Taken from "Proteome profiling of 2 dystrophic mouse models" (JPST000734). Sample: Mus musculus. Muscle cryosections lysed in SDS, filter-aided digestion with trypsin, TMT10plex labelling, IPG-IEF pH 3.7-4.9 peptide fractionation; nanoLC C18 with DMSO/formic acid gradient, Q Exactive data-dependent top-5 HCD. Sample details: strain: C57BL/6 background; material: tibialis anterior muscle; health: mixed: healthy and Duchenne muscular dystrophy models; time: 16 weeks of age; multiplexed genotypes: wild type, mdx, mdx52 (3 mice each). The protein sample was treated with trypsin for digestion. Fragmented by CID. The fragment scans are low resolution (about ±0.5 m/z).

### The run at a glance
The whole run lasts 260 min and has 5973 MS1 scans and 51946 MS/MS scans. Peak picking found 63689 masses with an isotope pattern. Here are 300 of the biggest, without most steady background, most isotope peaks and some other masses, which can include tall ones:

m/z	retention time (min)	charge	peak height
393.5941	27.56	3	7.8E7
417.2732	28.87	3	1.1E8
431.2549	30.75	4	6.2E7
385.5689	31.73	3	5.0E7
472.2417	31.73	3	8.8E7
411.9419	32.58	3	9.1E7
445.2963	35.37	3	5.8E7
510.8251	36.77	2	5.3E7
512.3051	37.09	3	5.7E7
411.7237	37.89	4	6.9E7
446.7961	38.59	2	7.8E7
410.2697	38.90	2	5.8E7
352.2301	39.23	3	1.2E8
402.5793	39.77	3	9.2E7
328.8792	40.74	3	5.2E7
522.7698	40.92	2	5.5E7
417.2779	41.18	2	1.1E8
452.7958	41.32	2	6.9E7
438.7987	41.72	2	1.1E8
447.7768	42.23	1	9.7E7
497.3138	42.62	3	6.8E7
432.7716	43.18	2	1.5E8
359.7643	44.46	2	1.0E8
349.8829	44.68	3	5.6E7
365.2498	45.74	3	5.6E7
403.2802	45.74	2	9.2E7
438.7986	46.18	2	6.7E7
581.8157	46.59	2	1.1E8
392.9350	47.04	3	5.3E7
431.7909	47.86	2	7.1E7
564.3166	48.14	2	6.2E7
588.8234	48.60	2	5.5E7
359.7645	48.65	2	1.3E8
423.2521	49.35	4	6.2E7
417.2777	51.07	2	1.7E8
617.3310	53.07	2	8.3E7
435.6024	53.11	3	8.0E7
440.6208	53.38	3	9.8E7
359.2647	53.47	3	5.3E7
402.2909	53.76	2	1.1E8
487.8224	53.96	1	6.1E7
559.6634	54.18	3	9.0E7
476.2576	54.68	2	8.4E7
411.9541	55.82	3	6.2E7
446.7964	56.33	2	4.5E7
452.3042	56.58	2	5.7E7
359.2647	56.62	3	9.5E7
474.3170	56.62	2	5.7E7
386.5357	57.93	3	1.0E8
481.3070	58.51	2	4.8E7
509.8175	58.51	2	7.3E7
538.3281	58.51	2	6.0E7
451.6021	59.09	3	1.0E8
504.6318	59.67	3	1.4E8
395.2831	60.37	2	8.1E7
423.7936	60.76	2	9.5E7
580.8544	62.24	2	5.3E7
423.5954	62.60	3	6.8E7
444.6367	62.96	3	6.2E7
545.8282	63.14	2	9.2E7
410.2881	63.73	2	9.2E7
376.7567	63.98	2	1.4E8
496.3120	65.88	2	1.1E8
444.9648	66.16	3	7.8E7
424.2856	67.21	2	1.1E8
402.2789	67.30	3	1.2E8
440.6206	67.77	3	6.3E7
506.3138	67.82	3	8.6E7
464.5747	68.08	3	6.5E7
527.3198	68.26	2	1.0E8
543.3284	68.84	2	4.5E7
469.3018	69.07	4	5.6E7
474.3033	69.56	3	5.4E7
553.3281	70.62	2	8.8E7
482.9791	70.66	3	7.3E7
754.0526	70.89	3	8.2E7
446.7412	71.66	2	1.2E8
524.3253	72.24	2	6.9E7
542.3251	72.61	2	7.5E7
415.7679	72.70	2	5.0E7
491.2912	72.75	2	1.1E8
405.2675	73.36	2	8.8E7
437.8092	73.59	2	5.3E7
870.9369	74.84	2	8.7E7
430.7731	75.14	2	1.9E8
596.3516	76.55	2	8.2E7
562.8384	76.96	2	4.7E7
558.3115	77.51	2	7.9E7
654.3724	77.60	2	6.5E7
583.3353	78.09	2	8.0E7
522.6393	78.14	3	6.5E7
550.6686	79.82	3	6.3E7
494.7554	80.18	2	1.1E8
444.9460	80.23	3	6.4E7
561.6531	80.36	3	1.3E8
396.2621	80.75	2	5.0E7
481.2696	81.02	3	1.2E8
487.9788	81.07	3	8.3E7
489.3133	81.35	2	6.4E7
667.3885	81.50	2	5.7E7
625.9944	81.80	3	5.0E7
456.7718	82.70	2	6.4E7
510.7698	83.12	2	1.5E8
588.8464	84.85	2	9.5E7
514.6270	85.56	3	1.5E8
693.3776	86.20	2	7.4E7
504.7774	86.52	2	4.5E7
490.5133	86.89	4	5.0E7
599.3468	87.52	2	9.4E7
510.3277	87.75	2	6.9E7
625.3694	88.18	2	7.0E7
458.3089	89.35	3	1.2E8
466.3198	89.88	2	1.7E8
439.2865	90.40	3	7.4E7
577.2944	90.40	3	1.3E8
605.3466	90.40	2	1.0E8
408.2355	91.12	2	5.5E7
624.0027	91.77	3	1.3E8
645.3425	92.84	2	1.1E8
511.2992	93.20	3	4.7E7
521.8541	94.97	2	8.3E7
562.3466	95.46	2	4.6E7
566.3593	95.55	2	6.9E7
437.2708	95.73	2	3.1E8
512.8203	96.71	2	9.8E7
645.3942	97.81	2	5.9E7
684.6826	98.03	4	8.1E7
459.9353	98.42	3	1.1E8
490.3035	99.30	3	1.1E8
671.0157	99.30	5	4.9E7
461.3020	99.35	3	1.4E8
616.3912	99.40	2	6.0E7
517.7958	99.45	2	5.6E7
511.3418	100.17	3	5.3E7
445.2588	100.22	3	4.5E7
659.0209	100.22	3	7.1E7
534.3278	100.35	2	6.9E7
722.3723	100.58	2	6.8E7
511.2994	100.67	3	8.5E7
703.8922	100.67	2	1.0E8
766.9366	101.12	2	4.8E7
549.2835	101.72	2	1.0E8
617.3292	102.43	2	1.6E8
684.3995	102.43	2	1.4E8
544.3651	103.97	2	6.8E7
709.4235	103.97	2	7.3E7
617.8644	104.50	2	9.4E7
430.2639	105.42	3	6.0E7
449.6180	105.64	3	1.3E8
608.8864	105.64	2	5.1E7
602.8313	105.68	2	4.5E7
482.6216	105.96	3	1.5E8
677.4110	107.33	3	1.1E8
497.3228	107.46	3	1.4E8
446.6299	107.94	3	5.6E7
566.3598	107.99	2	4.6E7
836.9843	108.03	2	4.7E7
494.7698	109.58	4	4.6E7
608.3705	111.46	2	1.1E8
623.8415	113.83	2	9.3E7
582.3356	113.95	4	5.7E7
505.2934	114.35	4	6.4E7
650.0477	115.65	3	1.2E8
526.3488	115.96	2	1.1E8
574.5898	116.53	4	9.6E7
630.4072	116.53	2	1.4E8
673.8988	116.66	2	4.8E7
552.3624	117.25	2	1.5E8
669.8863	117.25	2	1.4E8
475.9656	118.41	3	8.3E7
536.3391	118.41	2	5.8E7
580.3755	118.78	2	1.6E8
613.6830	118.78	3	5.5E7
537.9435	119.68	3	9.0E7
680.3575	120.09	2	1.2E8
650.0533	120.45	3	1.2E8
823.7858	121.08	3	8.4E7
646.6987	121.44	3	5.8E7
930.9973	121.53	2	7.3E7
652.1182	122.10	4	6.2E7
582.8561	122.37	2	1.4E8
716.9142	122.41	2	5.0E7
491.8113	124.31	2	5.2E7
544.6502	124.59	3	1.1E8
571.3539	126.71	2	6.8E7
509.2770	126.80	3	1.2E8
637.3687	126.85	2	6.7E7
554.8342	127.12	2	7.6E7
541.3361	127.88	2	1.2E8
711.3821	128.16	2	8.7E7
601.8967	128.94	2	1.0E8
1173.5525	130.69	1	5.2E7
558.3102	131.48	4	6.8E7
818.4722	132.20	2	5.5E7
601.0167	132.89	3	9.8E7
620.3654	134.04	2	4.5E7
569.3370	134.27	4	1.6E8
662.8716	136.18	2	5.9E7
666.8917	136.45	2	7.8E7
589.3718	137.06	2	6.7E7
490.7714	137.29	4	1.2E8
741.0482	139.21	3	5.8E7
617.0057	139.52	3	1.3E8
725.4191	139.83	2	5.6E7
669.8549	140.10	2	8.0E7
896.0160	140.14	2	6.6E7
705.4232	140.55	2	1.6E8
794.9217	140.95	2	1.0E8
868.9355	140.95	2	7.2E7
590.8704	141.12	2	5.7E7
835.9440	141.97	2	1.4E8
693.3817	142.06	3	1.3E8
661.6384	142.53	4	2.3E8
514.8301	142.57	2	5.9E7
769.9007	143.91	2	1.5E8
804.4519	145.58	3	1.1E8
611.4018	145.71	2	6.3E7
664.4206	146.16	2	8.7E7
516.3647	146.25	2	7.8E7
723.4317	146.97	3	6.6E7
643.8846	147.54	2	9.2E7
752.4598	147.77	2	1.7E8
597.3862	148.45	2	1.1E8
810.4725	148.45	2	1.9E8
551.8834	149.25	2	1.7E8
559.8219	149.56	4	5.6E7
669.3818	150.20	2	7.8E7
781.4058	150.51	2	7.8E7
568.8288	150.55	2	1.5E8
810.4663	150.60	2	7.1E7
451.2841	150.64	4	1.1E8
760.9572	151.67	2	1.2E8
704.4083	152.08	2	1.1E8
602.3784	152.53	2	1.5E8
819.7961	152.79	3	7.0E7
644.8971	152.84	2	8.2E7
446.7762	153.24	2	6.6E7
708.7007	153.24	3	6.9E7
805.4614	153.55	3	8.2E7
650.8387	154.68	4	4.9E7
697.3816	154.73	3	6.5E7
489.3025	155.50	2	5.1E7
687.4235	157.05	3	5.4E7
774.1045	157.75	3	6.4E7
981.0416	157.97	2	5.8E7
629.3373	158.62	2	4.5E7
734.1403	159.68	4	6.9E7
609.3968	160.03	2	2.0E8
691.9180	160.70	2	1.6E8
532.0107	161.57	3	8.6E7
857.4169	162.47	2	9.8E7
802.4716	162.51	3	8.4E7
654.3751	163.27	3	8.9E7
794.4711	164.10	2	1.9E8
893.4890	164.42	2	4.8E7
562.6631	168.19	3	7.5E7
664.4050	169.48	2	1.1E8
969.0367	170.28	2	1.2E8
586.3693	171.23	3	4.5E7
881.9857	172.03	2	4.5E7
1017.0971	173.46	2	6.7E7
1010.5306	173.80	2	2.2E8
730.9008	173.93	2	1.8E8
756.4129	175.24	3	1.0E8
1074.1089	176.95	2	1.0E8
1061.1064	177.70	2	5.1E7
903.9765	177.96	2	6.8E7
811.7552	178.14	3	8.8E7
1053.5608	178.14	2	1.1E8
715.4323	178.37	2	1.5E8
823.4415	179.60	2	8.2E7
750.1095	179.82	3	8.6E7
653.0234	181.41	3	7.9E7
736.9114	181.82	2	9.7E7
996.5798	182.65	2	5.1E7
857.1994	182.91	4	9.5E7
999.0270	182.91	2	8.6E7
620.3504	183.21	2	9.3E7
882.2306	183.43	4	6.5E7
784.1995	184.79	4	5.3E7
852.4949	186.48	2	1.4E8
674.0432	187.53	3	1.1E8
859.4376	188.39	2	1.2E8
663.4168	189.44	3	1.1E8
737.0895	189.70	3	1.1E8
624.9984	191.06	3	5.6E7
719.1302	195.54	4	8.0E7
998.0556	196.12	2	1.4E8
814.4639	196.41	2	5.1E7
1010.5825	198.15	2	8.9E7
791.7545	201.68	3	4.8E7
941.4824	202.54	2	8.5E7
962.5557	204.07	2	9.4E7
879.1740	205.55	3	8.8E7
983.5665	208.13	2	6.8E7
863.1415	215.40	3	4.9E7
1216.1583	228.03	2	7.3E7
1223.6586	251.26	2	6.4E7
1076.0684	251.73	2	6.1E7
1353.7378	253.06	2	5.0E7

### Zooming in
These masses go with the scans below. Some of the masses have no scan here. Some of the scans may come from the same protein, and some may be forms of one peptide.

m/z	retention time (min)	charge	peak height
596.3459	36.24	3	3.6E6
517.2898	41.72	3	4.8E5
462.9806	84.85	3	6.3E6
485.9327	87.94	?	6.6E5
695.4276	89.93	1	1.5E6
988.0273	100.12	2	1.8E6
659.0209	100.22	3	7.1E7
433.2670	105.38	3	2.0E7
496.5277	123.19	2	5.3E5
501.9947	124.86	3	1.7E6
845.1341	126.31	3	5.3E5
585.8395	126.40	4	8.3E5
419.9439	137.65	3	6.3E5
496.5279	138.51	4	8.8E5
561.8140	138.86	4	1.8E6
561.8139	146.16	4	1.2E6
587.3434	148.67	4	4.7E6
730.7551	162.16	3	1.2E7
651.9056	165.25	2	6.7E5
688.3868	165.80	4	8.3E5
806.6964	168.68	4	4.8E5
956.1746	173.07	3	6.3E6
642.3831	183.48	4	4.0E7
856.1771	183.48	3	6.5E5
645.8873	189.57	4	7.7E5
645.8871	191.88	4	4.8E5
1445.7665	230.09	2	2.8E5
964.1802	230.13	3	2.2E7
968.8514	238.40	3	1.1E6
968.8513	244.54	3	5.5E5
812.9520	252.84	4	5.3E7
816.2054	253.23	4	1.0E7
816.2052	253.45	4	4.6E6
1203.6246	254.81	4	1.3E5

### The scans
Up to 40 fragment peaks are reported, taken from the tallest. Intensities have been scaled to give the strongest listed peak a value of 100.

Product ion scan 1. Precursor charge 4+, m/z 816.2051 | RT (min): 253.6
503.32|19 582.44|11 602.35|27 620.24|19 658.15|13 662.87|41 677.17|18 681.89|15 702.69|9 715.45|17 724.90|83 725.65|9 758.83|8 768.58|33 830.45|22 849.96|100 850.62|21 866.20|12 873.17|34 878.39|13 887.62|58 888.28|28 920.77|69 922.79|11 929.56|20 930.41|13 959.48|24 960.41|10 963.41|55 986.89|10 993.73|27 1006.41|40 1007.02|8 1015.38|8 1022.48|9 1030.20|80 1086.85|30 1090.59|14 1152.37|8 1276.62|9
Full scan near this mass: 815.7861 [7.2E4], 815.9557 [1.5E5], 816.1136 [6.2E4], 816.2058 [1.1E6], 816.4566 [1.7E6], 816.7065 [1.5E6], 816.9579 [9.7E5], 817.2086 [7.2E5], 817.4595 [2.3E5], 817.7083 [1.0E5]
Marked peaks: none
Leading candidate: unassigned

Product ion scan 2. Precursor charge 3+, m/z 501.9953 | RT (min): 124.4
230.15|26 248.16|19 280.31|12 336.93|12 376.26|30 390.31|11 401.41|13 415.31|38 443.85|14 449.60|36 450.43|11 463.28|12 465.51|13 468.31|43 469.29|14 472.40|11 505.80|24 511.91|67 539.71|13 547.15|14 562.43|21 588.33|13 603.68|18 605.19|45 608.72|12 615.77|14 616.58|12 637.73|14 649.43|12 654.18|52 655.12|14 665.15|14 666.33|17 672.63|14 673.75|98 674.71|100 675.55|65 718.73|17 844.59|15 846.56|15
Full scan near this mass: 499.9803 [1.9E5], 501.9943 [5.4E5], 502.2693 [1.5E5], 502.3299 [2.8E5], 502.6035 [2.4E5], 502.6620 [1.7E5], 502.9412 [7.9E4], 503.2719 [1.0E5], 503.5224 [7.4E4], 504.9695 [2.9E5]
Marked peaks:
| m/z | ion |
|---|---|
| 376.26 | y1 |
| 562.43 | y3 |
| 415.31 | b3 2+ |
| 672.63 | a2 |
Leading candidate: (+229.16)-K(+229.16)IEIGEK(+229.16) (0.95)

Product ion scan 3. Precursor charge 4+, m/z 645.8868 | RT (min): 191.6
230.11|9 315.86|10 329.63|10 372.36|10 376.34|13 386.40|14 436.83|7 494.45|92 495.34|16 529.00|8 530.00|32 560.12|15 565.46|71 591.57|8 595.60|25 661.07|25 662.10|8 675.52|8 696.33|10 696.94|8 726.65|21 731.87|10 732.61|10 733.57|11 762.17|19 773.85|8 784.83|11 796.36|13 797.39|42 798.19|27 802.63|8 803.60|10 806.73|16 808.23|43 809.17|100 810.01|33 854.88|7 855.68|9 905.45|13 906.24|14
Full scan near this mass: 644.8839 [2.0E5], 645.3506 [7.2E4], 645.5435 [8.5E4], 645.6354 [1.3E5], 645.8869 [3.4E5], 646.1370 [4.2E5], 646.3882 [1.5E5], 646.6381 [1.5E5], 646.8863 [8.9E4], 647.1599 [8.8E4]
Marked peaks:
| m/z | ion |
|---|---|
| 376.34 | y1 |
| 733.57 | y2 |
| 560.12 | y5 2+ |
| 595.60 | y6 2+ |
| 661.07 | y7 2+ |
| 726.65 | y8 2+ |
| 762.17 | y9 2+ |
| 797.39 | y10 2+ |
| 854.88 | y11 2+ |
| 905.45 | y12 2+ |
| 386.40 | b3 2+ |
| 436.83 | b4 2+ |
| 494.45 | b5 2+ |
| 530.00 | b6 2+ |
| 565.46 | b7 2+ |
| 696.33 | b9 2+ |
| 731.87 | b10 2+ |
| 796.36 | b11 2+ |
Leading candidate: (+229.16)-K(+229.16)AITDAAMMAEE(+14.02)LK(+229.16)K(+229.16) (0.80) or (+229.16)-K(+229.16)AITDAAMMAE(+14.02)ELK(+229.16)K(+229.16) (0.05)
Same sequence; the site is what is uncertain.

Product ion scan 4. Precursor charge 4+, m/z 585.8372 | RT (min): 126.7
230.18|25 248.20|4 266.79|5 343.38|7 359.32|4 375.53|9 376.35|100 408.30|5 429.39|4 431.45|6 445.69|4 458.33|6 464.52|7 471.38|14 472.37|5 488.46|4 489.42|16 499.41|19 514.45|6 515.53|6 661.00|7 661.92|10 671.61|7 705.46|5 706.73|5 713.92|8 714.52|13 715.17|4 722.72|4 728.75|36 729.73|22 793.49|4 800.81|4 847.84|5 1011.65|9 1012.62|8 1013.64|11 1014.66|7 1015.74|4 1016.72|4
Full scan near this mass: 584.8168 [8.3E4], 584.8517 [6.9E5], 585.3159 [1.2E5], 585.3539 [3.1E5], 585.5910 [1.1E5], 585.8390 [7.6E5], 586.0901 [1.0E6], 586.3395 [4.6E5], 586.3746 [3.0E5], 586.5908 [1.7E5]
Marked peaks:
| m/z | ion |
|---|---|
| 376.35 | y1 |
| 266.79 | y2 2+ |
| 408.30 | b3 2+ |
| 661.00 | b7 2+ |
| 359.32 | y1-NH3 |
| 514.45 | y2-H2O |
| 1011.65 | b5-H2O |
Leading candidate: (+229.16)-VK(+229.16)ELTYQTE(+14.02)EDRK(+229.16) (0.40) or (+229.16)-VK(+229.16)ELTYQTEE(+14.02)DRK(+229.16) (0.40)
Same sequence; the site is what is uncertain.

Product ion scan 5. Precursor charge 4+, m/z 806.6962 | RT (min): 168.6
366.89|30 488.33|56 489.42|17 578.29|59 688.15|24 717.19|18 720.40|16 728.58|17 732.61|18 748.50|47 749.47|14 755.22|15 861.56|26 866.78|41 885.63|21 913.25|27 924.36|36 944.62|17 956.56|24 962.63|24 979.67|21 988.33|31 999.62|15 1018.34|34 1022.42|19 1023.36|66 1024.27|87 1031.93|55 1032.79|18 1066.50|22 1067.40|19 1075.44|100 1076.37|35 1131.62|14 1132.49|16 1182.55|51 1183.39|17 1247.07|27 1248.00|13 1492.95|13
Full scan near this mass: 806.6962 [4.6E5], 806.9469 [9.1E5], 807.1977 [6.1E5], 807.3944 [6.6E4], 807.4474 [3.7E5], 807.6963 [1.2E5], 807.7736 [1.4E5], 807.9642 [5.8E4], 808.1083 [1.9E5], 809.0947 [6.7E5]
Marked peaks:
| m/z | ion |
|---|---|
| 732.61 | y4 |
| 366.89 | y4 2+ |
| 866.78 | y10 2+ |
| 924.36 | y11 2+ |
| 988.33 | y12 2+ |
| 1031.93 | y13 2+ |
| 688.15 | y13 3+ |
| 1075.44 | y14 2+ |
| 717.19 | y14 3+ |
| 1131.62 | y15 2+ |
| 755.22 | y15 3+ |
| 1182.55 | y16 2+ |
| 913.25 | y19 3+ |
| 488.33 | b3 |
| 748.50 | b5 |
| 861.56 | b6 |
| 962.63 | b7 |
| 1492.95 | b12 |
| 1247.07 | b18 2+ |
| 944.62 | b7-H2O |
| 720.40 | a5 |
| 489.42 | b3 iso1 |
| 749.47 | b5 iso1 |
Leading candidate: (+229.16)-SGNPYITLSSQDINNK(+229.16)WDTVRK(+229.16) (0.90)

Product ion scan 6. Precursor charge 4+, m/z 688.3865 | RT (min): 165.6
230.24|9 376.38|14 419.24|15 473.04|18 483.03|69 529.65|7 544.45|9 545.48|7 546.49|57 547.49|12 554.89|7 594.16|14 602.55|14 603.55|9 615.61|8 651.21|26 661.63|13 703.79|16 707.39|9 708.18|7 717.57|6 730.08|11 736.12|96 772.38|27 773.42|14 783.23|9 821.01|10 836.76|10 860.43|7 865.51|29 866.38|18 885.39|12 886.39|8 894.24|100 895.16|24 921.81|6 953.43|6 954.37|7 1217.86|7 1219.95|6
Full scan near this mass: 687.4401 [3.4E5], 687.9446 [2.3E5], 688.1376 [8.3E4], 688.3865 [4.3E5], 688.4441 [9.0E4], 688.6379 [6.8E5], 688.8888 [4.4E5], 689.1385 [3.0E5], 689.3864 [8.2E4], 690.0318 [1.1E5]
Marked peaks:
| m/z | ion |
|---|---|
| 376.38 | y1 |
| 546.49 | y3 |
| 661.63 | y4 |
| 483.03 | y6 2+ |
| 783.23 | y11 2+ |
| 473.04 | b5 2+ |
| 529.65 | b6 2+ |
| 594.16 | b7 2+ |
| 651.21 | b8 2+ |
| 707.39 | b9 2+ |
| 772.38 | b10 2+ |
| 836.76 | b11 2+ |
| 894.24 | b12 2+ |
| 736.12 | b15 3+ |
| 547.49 | y3 iso1 |
Leading candidate: (+229.16)-K(+229.16)AGTQIENIEEDFRDGLK(+229.16) (0.99)

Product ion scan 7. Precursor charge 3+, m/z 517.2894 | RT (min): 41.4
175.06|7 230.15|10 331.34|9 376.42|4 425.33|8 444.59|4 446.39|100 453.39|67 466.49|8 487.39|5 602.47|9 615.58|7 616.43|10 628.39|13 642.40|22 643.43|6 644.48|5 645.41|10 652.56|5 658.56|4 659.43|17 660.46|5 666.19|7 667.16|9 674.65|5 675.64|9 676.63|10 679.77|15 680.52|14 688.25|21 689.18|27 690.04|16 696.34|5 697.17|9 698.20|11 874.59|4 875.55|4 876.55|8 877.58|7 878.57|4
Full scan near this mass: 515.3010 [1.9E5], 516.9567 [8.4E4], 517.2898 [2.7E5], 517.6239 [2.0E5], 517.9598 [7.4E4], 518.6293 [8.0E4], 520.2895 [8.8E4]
Marked peaks: none
Leading candidate: no confident match

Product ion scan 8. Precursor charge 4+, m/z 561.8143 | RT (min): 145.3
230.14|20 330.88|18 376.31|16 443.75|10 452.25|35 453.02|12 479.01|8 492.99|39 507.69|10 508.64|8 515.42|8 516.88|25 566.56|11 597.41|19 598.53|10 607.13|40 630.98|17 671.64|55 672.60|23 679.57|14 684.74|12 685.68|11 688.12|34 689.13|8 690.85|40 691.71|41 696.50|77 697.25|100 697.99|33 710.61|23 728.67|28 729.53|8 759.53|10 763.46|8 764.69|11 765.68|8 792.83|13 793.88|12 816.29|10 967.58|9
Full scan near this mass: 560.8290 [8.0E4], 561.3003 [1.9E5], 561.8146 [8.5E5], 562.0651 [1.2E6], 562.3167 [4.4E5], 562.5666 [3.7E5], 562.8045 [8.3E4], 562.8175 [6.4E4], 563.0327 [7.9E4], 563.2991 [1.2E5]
Marked peaks:
| m/z | ion |
|---|---|
| 330.88 | y3 2+ |
| 452.25 | y5 2+ |
| 516.88 | y6 2+ |
| 566.56 | y7 2+ |
| 630.98 | y8 2+ |
| 688.12 | y9 2+ |
| 759.53 | y10 2+ |
| 816.29 | y11 2+ |
| 492.99 | b6 2+ |
| 607.13 | b8 2+ |
| 671.64 | b9 2+ |
| 728.67 | b10 2+ |
| 792.83 | b11 2+ |
| 690.85 | b13 3+ |
| 515.42 | y2-NH3 |
| 597.41 | b3-NH3 |
| 967.58 | b6-NH3 |
Leading candidate: (+229.16)-VRELE(+14.02)NEVENEQK(+229.16)R (0.70) or (+229.16)-VRE(+14.02)LENEVENEQK(+229.16)R (0.15)
Same sequence; the site is what is uncertain.

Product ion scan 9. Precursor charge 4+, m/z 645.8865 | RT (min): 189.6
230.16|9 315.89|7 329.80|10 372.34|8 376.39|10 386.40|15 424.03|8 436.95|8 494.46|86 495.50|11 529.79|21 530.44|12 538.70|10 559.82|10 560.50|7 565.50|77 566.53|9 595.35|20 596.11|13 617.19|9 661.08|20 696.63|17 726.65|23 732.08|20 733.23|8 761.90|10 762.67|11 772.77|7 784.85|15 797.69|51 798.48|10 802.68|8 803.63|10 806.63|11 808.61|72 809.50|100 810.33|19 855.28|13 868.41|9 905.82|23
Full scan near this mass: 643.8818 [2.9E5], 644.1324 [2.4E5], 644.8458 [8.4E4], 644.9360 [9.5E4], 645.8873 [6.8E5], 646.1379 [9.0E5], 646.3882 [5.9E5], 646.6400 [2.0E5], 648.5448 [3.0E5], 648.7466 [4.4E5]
Marked peaks:
| m/z | ion |
|---|---|
| 376.39 | y1 |
| 424.03 | y3 2+ |
| 559.82 | y5 2+ |
| 595.35 | y6 2+ |
| 661.08 | y7 2+ |
| 726.65 | y8 2+ |
| 761.90 | y9 2+ |
| 797.69 | y10 2+ |
| 855.28 | y11 2+ |
| 905.82 | y12 2+ |
| 329.80 | b2 2+ |
| 386.40 | b3 2+ |
| 436.95 | b4 2+ |
| 494.46 | b5 2+ |
| 529.79 | b6 2+ |
| 565.50 | b7 2+ |
| 696.63 | b9 2+ |
| 732.08 | b10 2+ |
| 803.63 | b11 2+ |
| 868.41 | b12 2+ |
Leading candidate: (+229.16)-K(+229.16)AITDAAMMAE(+14.02)ELK(+229.16)K(+229.16) (0.45) or (+229.16)-K(+229.16)AITDAAMMAEE(+14.02)LK(+229.16)K(+229.16) (0.45)
Same sequence; the site is what is uncertain.

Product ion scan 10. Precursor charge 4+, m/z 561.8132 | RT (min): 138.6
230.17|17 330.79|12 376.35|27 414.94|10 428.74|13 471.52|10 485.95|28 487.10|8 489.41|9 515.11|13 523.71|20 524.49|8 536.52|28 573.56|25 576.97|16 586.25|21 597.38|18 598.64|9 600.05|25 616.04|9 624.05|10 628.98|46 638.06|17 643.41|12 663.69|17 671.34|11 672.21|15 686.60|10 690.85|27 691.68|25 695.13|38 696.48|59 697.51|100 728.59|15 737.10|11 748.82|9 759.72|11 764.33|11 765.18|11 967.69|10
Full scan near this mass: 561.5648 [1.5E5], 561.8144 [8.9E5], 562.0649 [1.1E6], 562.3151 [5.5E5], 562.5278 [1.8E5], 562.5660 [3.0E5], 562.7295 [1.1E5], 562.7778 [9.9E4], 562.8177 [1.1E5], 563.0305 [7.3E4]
Marked peaks:
| m/z | ion |
|---|---|
| 330.79 | y3 2+ |
| 573.56 | y7 2+ |
| 638.06 | y8 2+ |
| 695.13 | y9 2+ |
| 759.72 | y10 2+ |
| 428.74 | b5 2+ |
| 485.95 | b6 2+ |
| 600.05 | b8 2+ |
| 671.34 | b9 2+ |
| 728.59 | b10 2+ |
| 643.41 | y3-NH3 |
| 628.98 | y8-H2O 2+ |
| 597.38 | b3-NH3 |
Leading candidate: (+229.16)-VRELENEVE(+14.02)NEQK(+229.16)R (0.85)

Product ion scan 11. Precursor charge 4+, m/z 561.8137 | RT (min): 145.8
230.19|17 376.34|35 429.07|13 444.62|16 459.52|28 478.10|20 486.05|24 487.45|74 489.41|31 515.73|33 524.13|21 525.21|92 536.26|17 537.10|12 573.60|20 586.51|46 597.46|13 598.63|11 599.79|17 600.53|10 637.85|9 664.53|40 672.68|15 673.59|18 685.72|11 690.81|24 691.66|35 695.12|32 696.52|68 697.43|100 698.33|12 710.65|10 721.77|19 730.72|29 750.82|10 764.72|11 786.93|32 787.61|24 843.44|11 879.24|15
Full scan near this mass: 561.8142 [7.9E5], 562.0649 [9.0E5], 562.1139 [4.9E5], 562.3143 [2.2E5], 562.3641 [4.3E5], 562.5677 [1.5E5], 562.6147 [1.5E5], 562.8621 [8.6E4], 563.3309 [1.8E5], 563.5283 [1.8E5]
Same precursor as scan 10, but 7 min later. A modification may sit on another residue here, which would move the fragments between the two sites. Recurring here: scan 10's b5 2+, b6 2+, b8 2+, y7 2+, y8 2+ and y9 2+.
Marked peaks:
| m/z | ion |
|---|---|
| 459.52 | y5 2+ |
| 573.60 | y7 2+ |
| 637.85 | y8 2+ |
| 695.12 | y9 2+ |
| 429.07 | b5 2+ |
| 486.05 | b6 2+ |
| 599.79 | b8 2+ |
| 664.53 | b9 2+ |
| 721.77 | b10 2+ |
| 586.51 | a3 |
Leading candidate: (+229.16)-VRELENEVENE(+14.02)QK(+229.16)R (0.85)

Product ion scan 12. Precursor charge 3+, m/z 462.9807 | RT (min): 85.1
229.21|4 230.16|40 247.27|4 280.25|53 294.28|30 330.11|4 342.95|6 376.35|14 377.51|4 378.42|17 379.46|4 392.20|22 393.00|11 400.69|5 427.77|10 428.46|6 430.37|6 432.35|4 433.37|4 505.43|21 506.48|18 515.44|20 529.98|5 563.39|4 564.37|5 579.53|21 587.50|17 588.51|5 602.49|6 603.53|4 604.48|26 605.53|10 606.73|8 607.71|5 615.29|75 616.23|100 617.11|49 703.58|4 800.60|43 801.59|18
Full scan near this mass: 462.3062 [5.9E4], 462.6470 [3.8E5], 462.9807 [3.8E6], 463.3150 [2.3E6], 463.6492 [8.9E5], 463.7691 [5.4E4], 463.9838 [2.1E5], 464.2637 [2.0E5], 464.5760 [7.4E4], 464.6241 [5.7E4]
Marked peaks:
| m/z | ion |
|---|---|
| 376.35 | y1 |
| 294.28 | y4 2+ or b1 2+ |
| 587.50 | b1 or y4 |
| 800.60 | y6 or b3 |
| 377.51 | y1 iso1 |
Leading candidate: (+229.16)-K(+229.16)GRGPGK(+229.16) (0.85)

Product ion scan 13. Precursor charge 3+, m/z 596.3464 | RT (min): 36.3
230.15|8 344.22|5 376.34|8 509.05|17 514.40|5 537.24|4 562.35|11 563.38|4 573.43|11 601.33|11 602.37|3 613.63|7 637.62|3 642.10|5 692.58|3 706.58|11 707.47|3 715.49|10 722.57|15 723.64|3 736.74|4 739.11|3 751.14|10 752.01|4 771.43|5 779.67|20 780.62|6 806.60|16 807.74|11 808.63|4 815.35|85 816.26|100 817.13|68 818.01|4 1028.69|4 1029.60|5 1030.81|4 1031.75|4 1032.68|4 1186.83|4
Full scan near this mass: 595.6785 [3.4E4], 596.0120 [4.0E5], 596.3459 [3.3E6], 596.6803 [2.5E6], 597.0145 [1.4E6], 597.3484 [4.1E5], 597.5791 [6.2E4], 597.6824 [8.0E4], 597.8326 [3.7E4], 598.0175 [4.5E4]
Marked peaks:
| m/z | ion |
|---|---|
| 376.34 | y1 |
| 771.43 | y4 |
| 509.05 | b6 2+ |
| 573.43 | b7 2+ |
| 706.58 | b9 2+ |
Leading candidate: (+229.16)-ILQVFWEEHK(+229.16) (0.85)

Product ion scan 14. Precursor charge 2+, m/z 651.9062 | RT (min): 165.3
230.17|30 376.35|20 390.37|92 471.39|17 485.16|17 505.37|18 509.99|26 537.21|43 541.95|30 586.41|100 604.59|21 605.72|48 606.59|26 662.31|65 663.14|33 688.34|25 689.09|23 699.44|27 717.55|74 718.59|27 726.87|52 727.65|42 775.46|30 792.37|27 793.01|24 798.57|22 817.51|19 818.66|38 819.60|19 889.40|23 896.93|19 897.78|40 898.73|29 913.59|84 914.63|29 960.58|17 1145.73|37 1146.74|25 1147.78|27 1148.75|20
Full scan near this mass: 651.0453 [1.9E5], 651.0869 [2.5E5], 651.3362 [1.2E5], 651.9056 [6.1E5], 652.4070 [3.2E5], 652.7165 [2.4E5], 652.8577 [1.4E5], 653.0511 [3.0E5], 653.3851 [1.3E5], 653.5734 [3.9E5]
Marked peaks: none
Leading candidate: unassigned

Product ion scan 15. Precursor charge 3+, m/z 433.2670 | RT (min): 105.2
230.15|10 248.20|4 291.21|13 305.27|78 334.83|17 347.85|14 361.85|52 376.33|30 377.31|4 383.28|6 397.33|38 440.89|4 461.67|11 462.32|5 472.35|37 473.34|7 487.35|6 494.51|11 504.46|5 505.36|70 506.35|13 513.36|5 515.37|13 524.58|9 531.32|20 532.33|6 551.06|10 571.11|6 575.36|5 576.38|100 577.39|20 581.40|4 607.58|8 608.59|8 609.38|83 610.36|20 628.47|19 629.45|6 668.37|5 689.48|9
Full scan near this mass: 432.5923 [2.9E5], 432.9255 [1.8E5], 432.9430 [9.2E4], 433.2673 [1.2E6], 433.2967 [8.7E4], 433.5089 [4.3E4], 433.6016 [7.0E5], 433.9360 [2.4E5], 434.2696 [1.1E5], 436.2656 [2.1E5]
Marked peaks: none
Leading candidate: none found

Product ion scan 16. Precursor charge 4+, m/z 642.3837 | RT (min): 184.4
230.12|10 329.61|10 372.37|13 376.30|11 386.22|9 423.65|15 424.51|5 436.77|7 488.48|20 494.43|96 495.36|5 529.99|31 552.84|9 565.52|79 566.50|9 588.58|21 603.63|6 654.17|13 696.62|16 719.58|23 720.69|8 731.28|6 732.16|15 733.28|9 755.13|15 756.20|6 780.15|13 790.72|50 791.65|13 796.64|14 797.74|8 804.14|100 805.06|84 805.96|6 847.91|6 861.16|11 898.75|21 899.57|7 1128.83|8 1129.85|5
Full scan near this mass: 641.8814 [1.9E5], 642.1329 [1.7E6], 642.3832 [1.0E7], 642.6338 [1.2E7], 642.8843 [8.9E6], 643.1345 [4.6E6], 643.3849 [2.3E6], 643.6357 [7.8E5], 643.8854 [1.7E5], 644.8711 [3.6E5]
Marked peaks:
| m/z | ion |
|---|---|
| 376.30 | y1 |
| 488.48 | y4 2+ |
| 552.84 | y5 2+ |
| 588.58 | y6 2+ |
| 654.17 | y7 2+ |
| 719.58 | y8 2+ |
| 755.13 | y9 2+ |
| 790.72 | y10 2+ |
| 847.91 | y11 2+ |
| 898.75 | y12 2+ |
| 329.61 | b2 2+ |
| 386.22 | b3 2+ |
| 436.77 | b4 2+ |
| 494.43 | b5 2+ |
| 529.99 | b6 2+ |
| 565.52 | b7 2+ |
| 696.62 | b9 2+ |
| 732.16 | b10 2+ |
| 796.64 | b11 2+ |
| 861.16 | b12 2+ |
| 731.28 | b14 3+ |
Leading candidate: (+229.16)-K(+229.16)AITDAAMMAEELK(+229.16)K(+229.16) (0.99)

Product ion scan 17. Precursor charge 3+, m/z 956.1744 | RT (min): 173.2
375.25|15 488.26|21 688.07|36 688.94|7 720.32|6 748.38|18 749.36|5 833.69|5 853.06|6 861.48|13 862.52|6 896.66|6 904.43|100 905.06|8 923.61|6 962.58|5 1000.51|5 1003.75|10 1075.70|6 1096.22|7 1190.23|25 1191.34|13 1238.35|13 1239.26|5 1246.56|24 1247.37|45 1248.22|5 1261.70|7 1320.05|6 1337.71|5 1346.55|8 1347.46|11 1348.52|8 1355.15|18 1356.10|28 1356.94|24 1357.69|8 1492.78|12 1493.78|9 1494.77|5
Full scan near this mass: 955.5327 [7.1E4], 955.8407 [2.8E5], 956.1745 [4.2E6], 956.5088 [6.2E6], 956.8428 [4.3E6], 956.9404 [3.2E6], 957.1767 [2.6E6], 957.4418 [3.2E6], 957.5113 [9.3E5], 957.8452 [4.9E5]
Compared with scan 5, the neutral mass is about 357.25 Da lighter. Recurring here: scan 5's b3, b5, b6, b7 and b12. Shifted by that mass, divided by the ion's charge: that scan's y4 to 375.25 (y3 here), y10 2+ to 688.07 (y9 2+ here), y13 2+ to 853.06 (y12 2+ here), y14 2+ to 896.66 (y13 2+ here), y16 2+ to 1003.75 (y15 2+ here).
Marked peaks:
| m/z | ion |
|---|---|
| 375.25 | y3 |
| 1261.70 | y8 |
| 688.07 | y9 2+ |
| 853.06 | y12 2+ |
| 896.66 | y13 2+ |
| 1003.75 | y15 2+ |
| 1190.23 | y18 2+ |
| 1247.37 | y19 2+ |
| 488.26 | b3 |
| 748.38 | b5 |
| 861.48 | b6 |
| 962.58 | b7 |
| 1075.70 | b8 |
| 1492.78 | b12 |
| 1096.22 | b16 2+ |
| 1246.56 | b18 2+ |
| 1346.55 | b20 2+ |
| 1337.71 | b20-H2O 2+ |
| 720.32 | a5 |
| 1238.35 | y19-H2O 2+ or b18-NH3 2+ |
| 749.36 | b5 iso1 |
| 862.52 | b6 iso1 |
| 1493.78 | b12 iso1 |
Leading candidate: (+229.16)-SGNPYITLSSQDINNK(+229.16)WDTVR (0.99)

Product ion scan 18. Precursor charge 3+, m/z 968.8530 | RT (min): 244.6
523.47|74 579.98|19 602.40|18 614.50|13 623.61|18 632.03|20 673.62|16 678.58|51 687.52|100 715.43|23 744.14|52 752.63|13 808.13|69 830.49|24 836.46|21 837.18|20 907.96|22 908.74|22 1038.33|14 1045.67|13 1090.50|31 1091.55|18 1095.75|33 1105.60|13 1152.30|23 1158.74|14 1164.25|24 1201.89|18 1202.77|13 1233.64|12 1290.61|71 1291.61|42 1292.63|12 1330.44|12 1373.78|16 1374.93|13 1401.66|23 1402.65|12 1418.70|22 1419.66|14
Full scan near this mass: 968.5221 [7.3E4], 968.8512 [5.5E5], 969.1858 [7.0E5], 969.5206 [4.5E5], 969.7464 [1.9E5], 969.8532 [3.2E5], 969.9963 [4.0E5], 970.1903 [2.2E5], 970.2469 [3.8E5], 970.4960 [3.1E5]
Marked peaks:
| m/z | ion |
|---|---|
| 602.40 | y5 |
| 715.43 | y6 |
| 830.49 | y7 |
| 1090.50 | y9 |
| 1233.64 | y10 |
| 1290.61 | y11 |
| 1418.70 | y12 |
| 1045.67 | b5 |
| 523.47 | b5 2+ |
| 1158.74 | b6 |
| 579.98 | b6 2+ |
| 623.61 | b7 2+ |
| 1373.78 | b8 |
| 687.52 | b8 2+ |
| 744.14 | b9 2+ |
| 808.13 | b10 2+ |
| 836.46 | b11 2+ |
| 907.96 | b12 2+ |
| 1095.75 | b15 2+ |
| 1152.30 | b16 2+ |
| 1201.89 | b17 2+ |
| 1330.44 | b19 2+ |
| 1401.66 | y12-NH3 |
| 1038.33 | b14 2+ or y18 2+ |
| 1091.55 | y9 iso1 |
| 1291.61 | y11 iso1 |
| 1374.93 | b8 iso1 |
| 1402.65 | y12-NH3 iso1 |
| 1419.66 | y12 iso1 |
Leading candidate: (+229.16)-K(+229.16)LETDISQIQGE(+14.02)MEDIVQEAR (0.90)

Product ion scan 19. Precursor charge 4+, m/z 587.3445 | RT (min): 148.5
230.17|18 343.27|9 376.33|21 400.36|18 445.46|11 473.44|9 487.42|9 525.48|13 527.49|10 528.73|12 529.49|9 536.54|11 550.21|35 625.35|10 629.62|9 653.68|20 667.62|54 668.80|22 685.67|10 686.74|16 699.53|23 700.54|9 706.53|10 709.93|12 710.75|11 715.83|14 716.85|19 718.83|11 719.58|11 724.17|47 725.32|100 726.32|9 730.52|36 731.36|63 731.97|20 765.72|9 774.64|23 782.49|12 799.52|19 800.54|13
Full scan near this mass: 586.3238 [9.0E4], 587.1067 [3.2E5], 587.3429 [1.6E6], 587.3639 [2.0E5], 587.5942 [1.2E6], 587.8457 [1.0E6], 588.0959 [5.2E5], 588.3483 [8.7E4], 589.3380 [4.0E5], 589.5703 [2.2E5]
Marked peaks:
| m/z | ion |
|---|---|
| 799.52 | y6 |
| 400.36 | y6 2+ |
| 550.21 | y11 3+ |
| 343.27 | b1 |
| 527.49 | b3 |
| 699.53 | b5 |
| 667.62 | b8 2+ |
| 724.17 | b9 2+ |
| 774.64 | b10 2+ |
| 700.54 | b5 iso1 |
Leading candidate: (+229.16)-ILAGDK(+229.16)NYITPEELRR (0.90)

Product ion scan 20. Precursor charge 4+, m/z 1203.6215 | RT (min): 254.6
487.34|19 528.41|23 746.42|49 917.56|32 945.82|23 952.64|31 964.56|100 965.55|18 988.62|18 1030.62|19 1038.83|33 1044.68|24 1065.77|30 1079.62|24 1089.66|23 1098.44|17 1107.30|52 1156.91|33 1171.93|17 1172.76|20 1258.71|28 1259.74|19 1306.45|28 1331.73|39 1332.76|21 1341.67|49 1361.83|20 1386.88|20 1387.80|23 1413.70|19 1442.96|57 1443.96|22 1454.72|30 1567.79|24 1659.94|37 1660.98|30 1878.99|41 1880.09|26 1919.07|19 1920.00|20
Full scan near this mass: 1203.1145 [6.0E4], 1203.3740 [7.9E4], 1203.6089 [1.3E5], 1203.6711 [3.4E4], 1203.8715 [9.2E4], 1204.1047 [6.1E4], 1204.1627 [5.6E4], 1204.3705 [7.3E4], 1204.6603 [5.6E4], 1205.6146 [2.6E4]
Marked peaks:
| m/z | ion |
|---|---|
| 917.56 | y5 |
| 988.62 | y6 |
| 1089.66 | y7 |
| 945.82 | y14 2+ |
| 1038.83 | y16 2+ |
| 1107.30 | y17 2+ |
| 1156.91 | y18 2+ |
| 1306.45 | y20 2+ |
| 1413.70 | y22 2+ |
| 1030.62 | b7 |
| 1258.71 | b9 |
| 1386.88 | b11 |
| 1259.74 | b9 iso1 |
Leading candidate: (+229.16)-AAPFNNWLDGAIEDLQDVWLVHSVEETQSLLTAHEQFK(+229.16) with an M+2 precursor (0.75) or (+229.16)-AAPFNNWLDGAIEDLQDVWLVHSVEETQ(+0.98)SLLTAHEQFK(+229.16) with an M+1 precursor (0.05)
A deamidated peptide is hard to tell from a heavier isotope of the unmodified one.

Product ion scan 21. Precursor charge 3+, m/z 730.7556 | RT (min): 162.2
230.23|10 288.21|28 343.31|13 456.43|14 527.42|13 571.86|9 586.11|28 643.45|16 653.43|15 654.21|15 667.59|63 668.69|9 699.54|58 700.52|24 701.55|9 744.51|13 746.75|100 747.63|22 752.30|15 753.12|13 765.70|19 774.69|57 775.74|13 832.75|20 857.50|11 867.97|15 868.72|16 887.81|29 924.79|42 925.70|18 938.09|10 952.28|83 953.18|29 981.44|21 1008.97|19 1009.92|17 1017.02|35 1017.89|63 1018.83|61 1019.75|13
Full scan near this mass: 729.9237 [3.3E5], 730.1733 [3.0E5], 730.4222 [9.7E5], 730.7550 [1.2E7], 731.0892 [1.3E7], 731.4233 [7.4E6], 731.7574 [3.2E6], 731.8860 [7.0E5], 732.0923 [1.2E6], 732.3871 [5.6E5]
Relative to scan 19, this peptide measures about 156.10 Da lighter. Recurring here: that scan's b1, b3, b5, b8 2+ and b10 2+. Moved by the same mass: scan 19's y6 to 643.45 (y5 here).
Marked peaks:
| m/z | ion |
|---|---|
| 288.21 | y2 |
| 643.45 | y5 |
| 744.51 | y6 |
| 857.50 | y7 |
| 746.75 | y10 2+ |
| 832.75 | y12 2+ |
| 867.97 | y13 2+ |
| 924.79 | y14 2+ |
| 343.31 | b1 |
| 456.43 | b2 |
| 527.42 | b3 |
| 699.54 | b5 |
| 586.11 | b7 2+ |
| 667.59 | b8 2+ |
| 774.69 | b10 2+ |
| 887.81 | b12 2+ |
| 952.28 | b13 2+ |
| 1008.97 | b14 2+ |
| 765.70 | b10-H2O 2+ |
| 700.52 | b5 iso1 |
Leading candidate: (+229.16)-ILAGDK(+229.16)NYITPEELR (0.99)

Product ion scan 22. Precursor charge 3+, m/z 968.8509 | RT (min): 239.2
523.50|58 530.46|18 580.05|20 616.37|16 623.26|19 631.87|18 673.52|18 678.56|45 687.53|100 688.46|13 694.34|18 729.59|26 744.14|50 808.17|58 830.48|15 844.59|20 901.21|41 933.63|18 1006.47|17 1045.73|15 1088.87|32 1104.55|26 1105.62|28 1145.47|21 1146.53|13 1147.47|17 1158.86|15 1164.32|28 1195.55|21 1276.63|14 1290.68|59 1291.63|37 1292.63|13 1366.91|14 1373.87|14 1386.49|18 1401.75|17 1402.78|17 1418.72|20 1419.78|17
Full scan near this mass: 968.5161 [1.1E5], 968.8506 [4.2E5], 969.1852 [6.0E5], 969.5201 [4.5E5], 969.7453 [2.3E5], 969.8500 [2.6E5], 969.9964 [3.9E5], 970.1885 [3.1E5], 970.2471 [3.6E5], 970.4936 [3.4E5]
The same precursor as scan 18, but 5 min earlier. A modification may sit on another residue here, which would move the fragments between the two sites. The peaks in common include scan 18's b6, b6 2+, b8, b8 2+, b9 2+, b10 2+, y11 and y12.
Marked peaks:
| m/z | ion |
|---|---|
| 616.37 | y5 |
| 729.59 | y6 |
| 844.59 | y7 |
| 1104.55 | y9 |
| 1290.68 | y11 |
| 1418.72 | y12 |
| 830.48 | y14 2+ |
| 1045.73 | b5 |
| 523.50 | b5 2+ |
| 1158.86 | b6 |
| 580.05 | b6 2+ |
| 1373.87 | b8 |
| 687.53 | b8 2+ |
| 744.14 | b9 2+ |
| 808.17 | b10 2+ |
| 901.21 | b12 2+ |
| 1088.87 | b15 2+ |
| 1145.47 | b16 2+ |
| 1291.63 | y11 iso1 |
| 1419.78 | y12 iso1 |
Leading candidate: (+229.16)-K(+229.16)LETDISQIQGEMEDIVQE(+14.02)AR (0.80)

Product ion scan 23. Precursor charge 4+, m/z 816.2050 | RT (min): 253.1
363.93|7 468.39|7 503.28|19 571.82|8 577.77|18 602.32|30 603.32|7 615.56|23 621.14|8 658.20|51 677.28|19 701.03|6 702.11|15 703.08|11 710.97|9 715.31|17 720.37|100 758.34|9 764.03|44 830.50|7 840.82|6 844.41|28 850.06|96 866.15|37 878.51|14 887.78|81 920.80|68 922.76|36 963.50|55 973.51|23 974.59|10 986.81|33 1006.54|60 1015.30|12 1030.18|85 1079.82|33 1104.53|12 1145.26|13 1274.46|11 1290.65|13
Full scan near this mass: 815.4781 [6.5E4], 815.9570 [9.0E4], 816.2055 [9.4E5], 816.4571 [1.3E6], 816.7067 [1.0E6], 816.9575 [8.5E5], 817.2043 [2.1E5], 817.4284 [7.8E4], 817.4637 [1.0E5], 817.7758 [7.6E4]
Marked peaks: none
Leading candidate: not identified

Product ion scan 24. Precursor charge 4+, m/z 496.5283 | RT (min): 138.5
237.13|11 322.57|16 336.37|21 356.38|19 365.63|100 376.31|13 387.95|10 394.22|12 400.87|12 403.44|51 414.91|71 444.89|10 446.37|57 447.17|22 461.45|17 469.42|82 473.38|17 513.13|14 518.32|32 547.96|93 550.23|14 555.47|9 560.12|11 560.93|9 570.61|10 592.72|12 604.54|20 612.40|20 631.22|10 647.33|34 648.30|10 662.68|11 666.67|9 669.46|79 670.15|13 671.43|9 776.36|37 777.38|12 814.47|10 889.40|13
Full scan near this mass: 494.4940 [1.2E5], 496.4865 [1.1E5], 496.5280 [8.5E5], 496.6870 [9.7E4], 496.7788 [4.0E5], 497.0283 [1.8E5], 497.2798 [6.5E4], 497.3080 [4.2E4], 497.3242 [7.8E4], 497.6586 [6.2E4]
Marked peaks:
| m/z | ion |
|---|---|
| 518.32 | y4 |
| 647.33 | y5 |
| 776.36 | y6 |
| 889.40 | y7 |
| 414.91 | b3 2+ |
| 547.96 | b5 2+ |
| 604.54 | b6 2+ |
| 403.44 | b6 3+ |
| 446.37 | b7 3+ |
| 648.30 | y5 iso1 |
| 777.38 | y6 iso1 |
Leading candidate: (+229.16)-K(+229.16)IQHELEEAEE(+14.02)R (0.30) or (+229.16)-K(+229.16)LQHELEEAEE(+14.02)R (0.30) or (+229.16)-K(+229.16)IQHELEEAE(+14.02)ER (0.30)

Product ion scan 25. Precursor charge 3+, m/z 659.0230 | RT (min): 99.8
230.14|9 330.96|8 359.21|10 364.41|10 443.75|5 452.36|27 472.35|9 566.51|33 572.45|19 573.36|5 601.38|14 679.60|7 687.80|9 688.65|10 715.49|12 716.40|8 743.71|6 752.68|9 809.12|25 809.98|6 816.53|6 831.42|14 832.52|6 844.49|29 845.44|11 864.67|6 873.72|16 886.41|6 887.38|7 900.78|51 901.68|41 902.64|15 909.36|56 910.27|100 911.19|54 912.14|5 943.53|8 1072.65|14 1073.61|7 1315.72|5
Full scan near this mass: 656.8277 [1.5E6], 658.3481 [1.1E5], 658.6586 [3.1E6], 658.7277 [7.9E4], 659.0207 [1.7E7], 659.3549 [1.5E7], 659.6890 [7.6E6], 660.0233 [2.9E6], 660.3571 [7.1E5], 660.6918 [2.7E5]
Marked peaks:
| m/z | ion |
|---|---|
| 330.96 | y3 2+ |
| 452.36 | y5 2+ |
| 566.51 | y7 2+ |
| 687.80 | y9 2+ |
| 752.68 | y10 2+ |
| 809.12 | y11 2+ |
| 359.21 | b1 |
| 472.35 | b2 |
| 601.38 | b3 |
| 715.49 | b4 |
| 844.49 | b5 |
| 943.53 | b6 |
| 1072.65 | b7 |
| 1315.72 | b9 |
| 900.78 | b11 2+ |
| 816.53 | a5 |
| 845.44 | b5 iso1 |
| 1073.61 | b7 iso1 |
Leading candidate: (+229.16)-ELENEVENEQK(+229.16)R (0.99)

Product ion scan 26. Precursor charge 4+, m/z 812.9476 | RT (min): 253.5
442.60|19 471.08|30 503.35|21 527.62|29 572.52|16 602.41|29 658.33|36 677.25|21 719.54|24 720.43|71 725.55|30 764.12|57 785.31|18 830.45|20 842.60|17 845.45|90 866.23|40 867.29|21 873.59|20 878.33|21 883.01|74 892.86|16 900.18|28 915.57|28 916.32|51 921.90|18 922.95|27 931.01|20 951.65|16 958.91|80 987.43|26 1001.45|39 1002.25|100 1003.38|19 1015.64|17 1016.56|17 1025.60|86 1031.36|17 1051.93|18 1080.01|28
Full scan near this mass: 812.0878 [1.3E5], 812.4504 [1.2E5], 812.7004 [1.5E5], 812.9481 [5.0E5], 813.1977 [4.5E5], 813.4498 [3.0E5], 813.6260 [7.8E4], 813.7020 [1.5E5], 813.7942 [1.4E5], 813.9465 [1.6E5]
Against scan 18, the neutral mass is about 344.22 Da heavier. The peaks in common include scan 18's y5 and y7. Shifted by that mass, divided by the ion's charge: that scan's b12 2+ to 1080.01 (b13 2+ here).
Marked peaks:
| m/z | ion |
|---|---|
| 503.35 | y4 |
| 602.41 | y5 |
| 830.45 | y7 |
| 987.43 | b11 2+ |
| 1015.64 | b12 2+ |
| 1080.01 | b13 2+ |
| 720.43 | b13 3+ |
| 764.12 | b14 3+ |
| 916.32 | b18 3+ |
| 958.91 | b19 3+ |
| 1002.25 | b20 3+ |
| 1025.60 | b21 3+ |
Leading candidate: (+229.16)-K(+229.16)K(+229.16)LETDISQ(+0.98)IQGEMEDIVQEAR (0.50) or (+229.16)-K(+229.16)K(+229.16)LETDISQIQ(+0.98)GEMEDIVQEAR (0.35) or (+229.16)-K(+229.16)K(+229.16)LETDISQIQGEMEDIVQEAR with an M+1 precursor (0.05)

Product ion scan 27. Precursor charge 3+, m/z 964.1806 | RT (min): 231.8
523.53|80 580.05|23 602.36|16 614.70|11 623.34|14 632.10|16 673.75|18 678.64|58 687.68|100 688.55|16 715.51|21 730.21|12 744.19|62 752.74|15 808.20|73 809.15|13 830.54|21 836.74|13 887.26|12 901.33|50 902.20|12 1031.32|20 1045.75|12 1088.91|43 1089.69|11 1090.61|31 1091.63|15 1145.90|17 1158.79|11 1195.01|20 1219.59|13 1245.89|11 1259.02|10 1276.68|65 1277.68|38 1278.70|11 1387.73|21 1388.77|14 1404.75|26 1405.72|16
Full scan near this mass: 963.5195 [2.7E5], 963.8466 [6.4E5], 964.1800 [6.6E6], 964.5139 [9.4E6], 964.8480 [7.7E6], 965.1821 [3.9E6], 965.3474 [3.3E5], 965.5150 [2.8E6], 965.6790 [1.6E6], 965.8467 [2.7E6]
Against scan 18, this peptide measures about 14.02 Da lighter. Recurring here: that scan's b8 2+, b9 2+, b10 2+, b11 2+, y5, y6, y7 and y9. Shifted by that mass, divided by the ion's charge: that scan's b12 2+ to 901.33, b15 2+ to 1088.91, b17 2+ to 1195.01, y10 to 1219.59, y11 to 1276.68.
Marked peaks:
| m/z | ion |
|---|---|
| 602.36 | y5 |
| 715.51 | y6 |
| 830.54 | y7 |
| 1090.61 | y9 |
| 1219.59 | y10 |
| 1276.68 | y11 |
| 1404.75 | y12 |
| 1045.75 | b5 |
| 523.53 | b5 2+ |
| 1158.79 | b6 |
| 580.05 | b6 2+ |
| 1245.89 | b7 |
| 687.68 | b8 2+ |
| 744.19 | b9 2+ |
| 808.20 | b10 2+ |
| 836.74 | b11 2+ |
| 901.33 | b12 2+ |
| 1031.32 | b14 2+ |
| 1088.91 | b15 2+ |
| 1195.01 | b17 2+ |
| 1259.02 | b18 2+ |
| 1387.73 | y12-NH3 |
| 1091.63 | y9 iso1 |
| 1277.68 | y11 iso1 |
| 1388.77 | y12-NH3 iso1 |
| 1405.72 | y12 iso1 |
Leading candidate: (+229.16)-K(+229.16)LETDISQIQGEMEDIVQEAR (0.99)

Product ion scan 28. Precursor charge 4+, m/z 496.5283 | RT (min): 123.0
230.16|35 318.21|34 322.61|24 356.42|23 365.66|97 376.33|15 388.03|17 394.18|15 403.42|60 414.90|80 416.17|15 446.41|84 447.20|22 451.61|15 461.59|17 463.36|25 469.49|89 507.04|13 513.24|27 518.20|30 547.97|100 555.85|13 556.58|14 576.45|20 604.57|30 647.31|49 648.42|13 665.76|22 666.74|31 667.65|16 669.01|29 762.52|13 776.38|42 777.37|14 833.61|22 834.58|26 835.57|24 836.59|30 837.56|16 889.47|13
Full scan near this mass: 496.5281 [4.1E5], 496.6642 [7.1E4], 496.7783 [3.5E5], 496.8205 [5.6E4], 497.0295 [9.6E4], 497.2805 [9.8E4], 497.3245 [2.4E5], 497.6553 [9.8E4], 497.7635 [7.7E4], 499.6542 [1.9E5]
Marked peaks:
| m/z | ion |
|---|---|
| 318.21 | y2 |
| 447.20 | y3 |
| 518.20 | y4 |
| 647.31 | y5 |
| 776.38 | y6 |
| 889.47 | y7 |
| 414.90 | b3 2+ |
| 547.97 | b5 2+ |
| 604.57 | b6 2+ |
| 403.42 | b6 3+ |
| 669.01 | b7 2+ |
| 446.41 | b7 3+ |
| 513.24 | b9 3+ |
| 833.61 | b10 2+ |
| 648.42 | y5 iso1 |
| 777.37 | y6 iso1 |
Leading candidate: (+229.16)-K(+229.16)IQHELEEAEE(+14.02)R (0.45) or (+229.16)-K(+229.16)LQHELEEAEE(+14.02)R (0.45)
Mass alone cannot separate the I and L versions.

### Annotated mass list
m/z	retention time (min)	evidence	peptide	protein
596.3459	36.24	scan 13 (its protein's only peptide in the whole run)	(+229.16)-ILQVFWEEHK(+229.16)	Cby2 (rests on one peptide)
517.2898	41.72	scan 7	no label	-
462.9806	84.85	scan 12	(+229.16)-K(+229.16)GRGPGK(+229.16)	Map4
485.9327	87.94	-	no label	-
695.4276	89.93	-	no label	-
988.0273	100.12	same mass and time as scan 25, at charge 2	(+229.16)-ELENEVENEQK(+229.16)R	Myh4
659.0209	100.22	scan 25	(+229.16)-ELENEVENEQK(+229.16)R	Myh4
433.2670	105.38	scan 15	no label	-
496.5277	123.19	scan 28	(+229.16)-K(+229.16)IQHELEEAEE(+14.02)R (I or L uncertain)	Myh4 (or a close relative)
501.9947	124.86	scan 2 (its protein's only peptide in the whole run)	(+229.16)-K(+229.16)IEIGEK(+229.16)	Mecom (rests on one peptide)
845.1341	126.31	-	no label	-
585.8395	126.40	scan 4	(+229.16)-VK(+229.16)ELTYQTE(+14.02)EDRK(+229.16) (site uncertain)	Myh4 (or a close relative)
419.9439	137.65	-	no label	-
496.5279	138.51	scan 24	(+229.16)-K(+229.16)IQHELEEAEE(+14.02)R (site uncertain)	Myh4 (or a close relative)
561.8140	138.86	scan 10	(+229.16)-VRELENEVE(+14.02)NEQK(+229.16)R	Myh4
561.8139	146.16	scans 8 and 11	(+229.16)-VRELENEVENE(+14.02)QK(+229.16)R	Myh4
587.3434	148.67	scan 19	(+229.16)-ILAGDK(+229.16)NYITPEELRR	Actn3
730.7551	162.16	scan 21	(+229.16)-ILAGDK(+229.16)NYITPEELR	Actn3
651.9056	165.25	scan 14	no label	-
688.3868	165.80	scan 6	(+229.16)-K(+229.16)AGTQIENIEEDFRDGLK(+229.16)	Actn1
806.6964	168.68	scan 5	(+229.16)-SGNPYITLSSQDINNK(+229.16)WDTVRK(+229.16)	Actn3
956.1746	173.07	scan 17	(+229.16)-SGNPYITLSSQDINNK(+229.16)WDTVR	Actn3
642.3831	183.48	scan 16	(+229.16)-K(+229.16)AITDAAMMAEELK(+229.16)K(+229.16)	Myh4 (or a close relative)
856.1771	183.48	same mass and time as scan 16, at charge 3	(+229.16)-K(+229.16)AITDAAMMAEELK(+229.16)K(+229.16)	Myh4 (or a close relative)
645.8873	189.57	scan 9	(+229.16)-K(+229.16)AITDAAMMAE(+14.02)ELK(+229.16)K(+229.16) (site uncertain)	Myh4 (or a close relative)
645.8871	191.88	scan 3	(+229.16)-K(+229.16)AITDAAMMAEE(+14.02)LK(+229.16)K(+229.16) (site uncertain)	Myh4 (or a close relative)
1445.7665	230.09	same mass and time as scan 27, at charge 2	(+229.16)-K(+229.16)LETDISQIQGEMEDIVQEAR	Myh4 (or a close relative)
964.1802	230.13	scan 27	(+229.16)-K(+229.16)LETDISQIQGEMEDIVQEAR	Myh4 (or a close relative)
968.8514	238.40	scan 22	(+229.16)-K(+229.16)LETDISQIQGEMEDIVQE(+14.02)AR (uncertain)	Myh4 (or a close relative), if the peptide is right
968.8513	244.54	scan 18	(+229.16)-K(+229.16)LETDISQIQGE(+14.02)MEDIVQEAR	Myh4 (or a close relative)
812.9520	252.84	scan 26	(+229.16)-K(+229.16)K(+229.16)LETDISQ(+0.98)IQGEMEDIVQEAR (modification uncertain)	Myh4 (or a close relative)
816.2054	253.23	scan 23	no label	-
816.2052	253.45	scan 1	no label	-
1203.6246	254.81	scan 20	(+229.16)-AAPFNNWLDGAIEDLQDVWLVHSVEETQSLLTAHEQFK(+229.16) with an M+2 precursor (uncertain)	Actn3

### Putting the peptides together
- Scans 3, 4, 8, 9, 10, 11, 16, 18, 24, 25, 26, 27 and 28: 7 peptides of Myosin-4 (Myh4, Q5SX39). These scans cover residues 1732-1753, 1761-1775, 1823-1836, 1851-1863 and 1902-1913 of its 1939 residues. 5 of the peptides could also come from a close relative. Scan 22 may belong here too.
- Scans 5, 17, 19, 20 and 21: 5 peptides of Alpha-actinin-3 (Actn3, O88990). These scans cover residues 531-568, 601-622 and 843-858 of its 900 residues.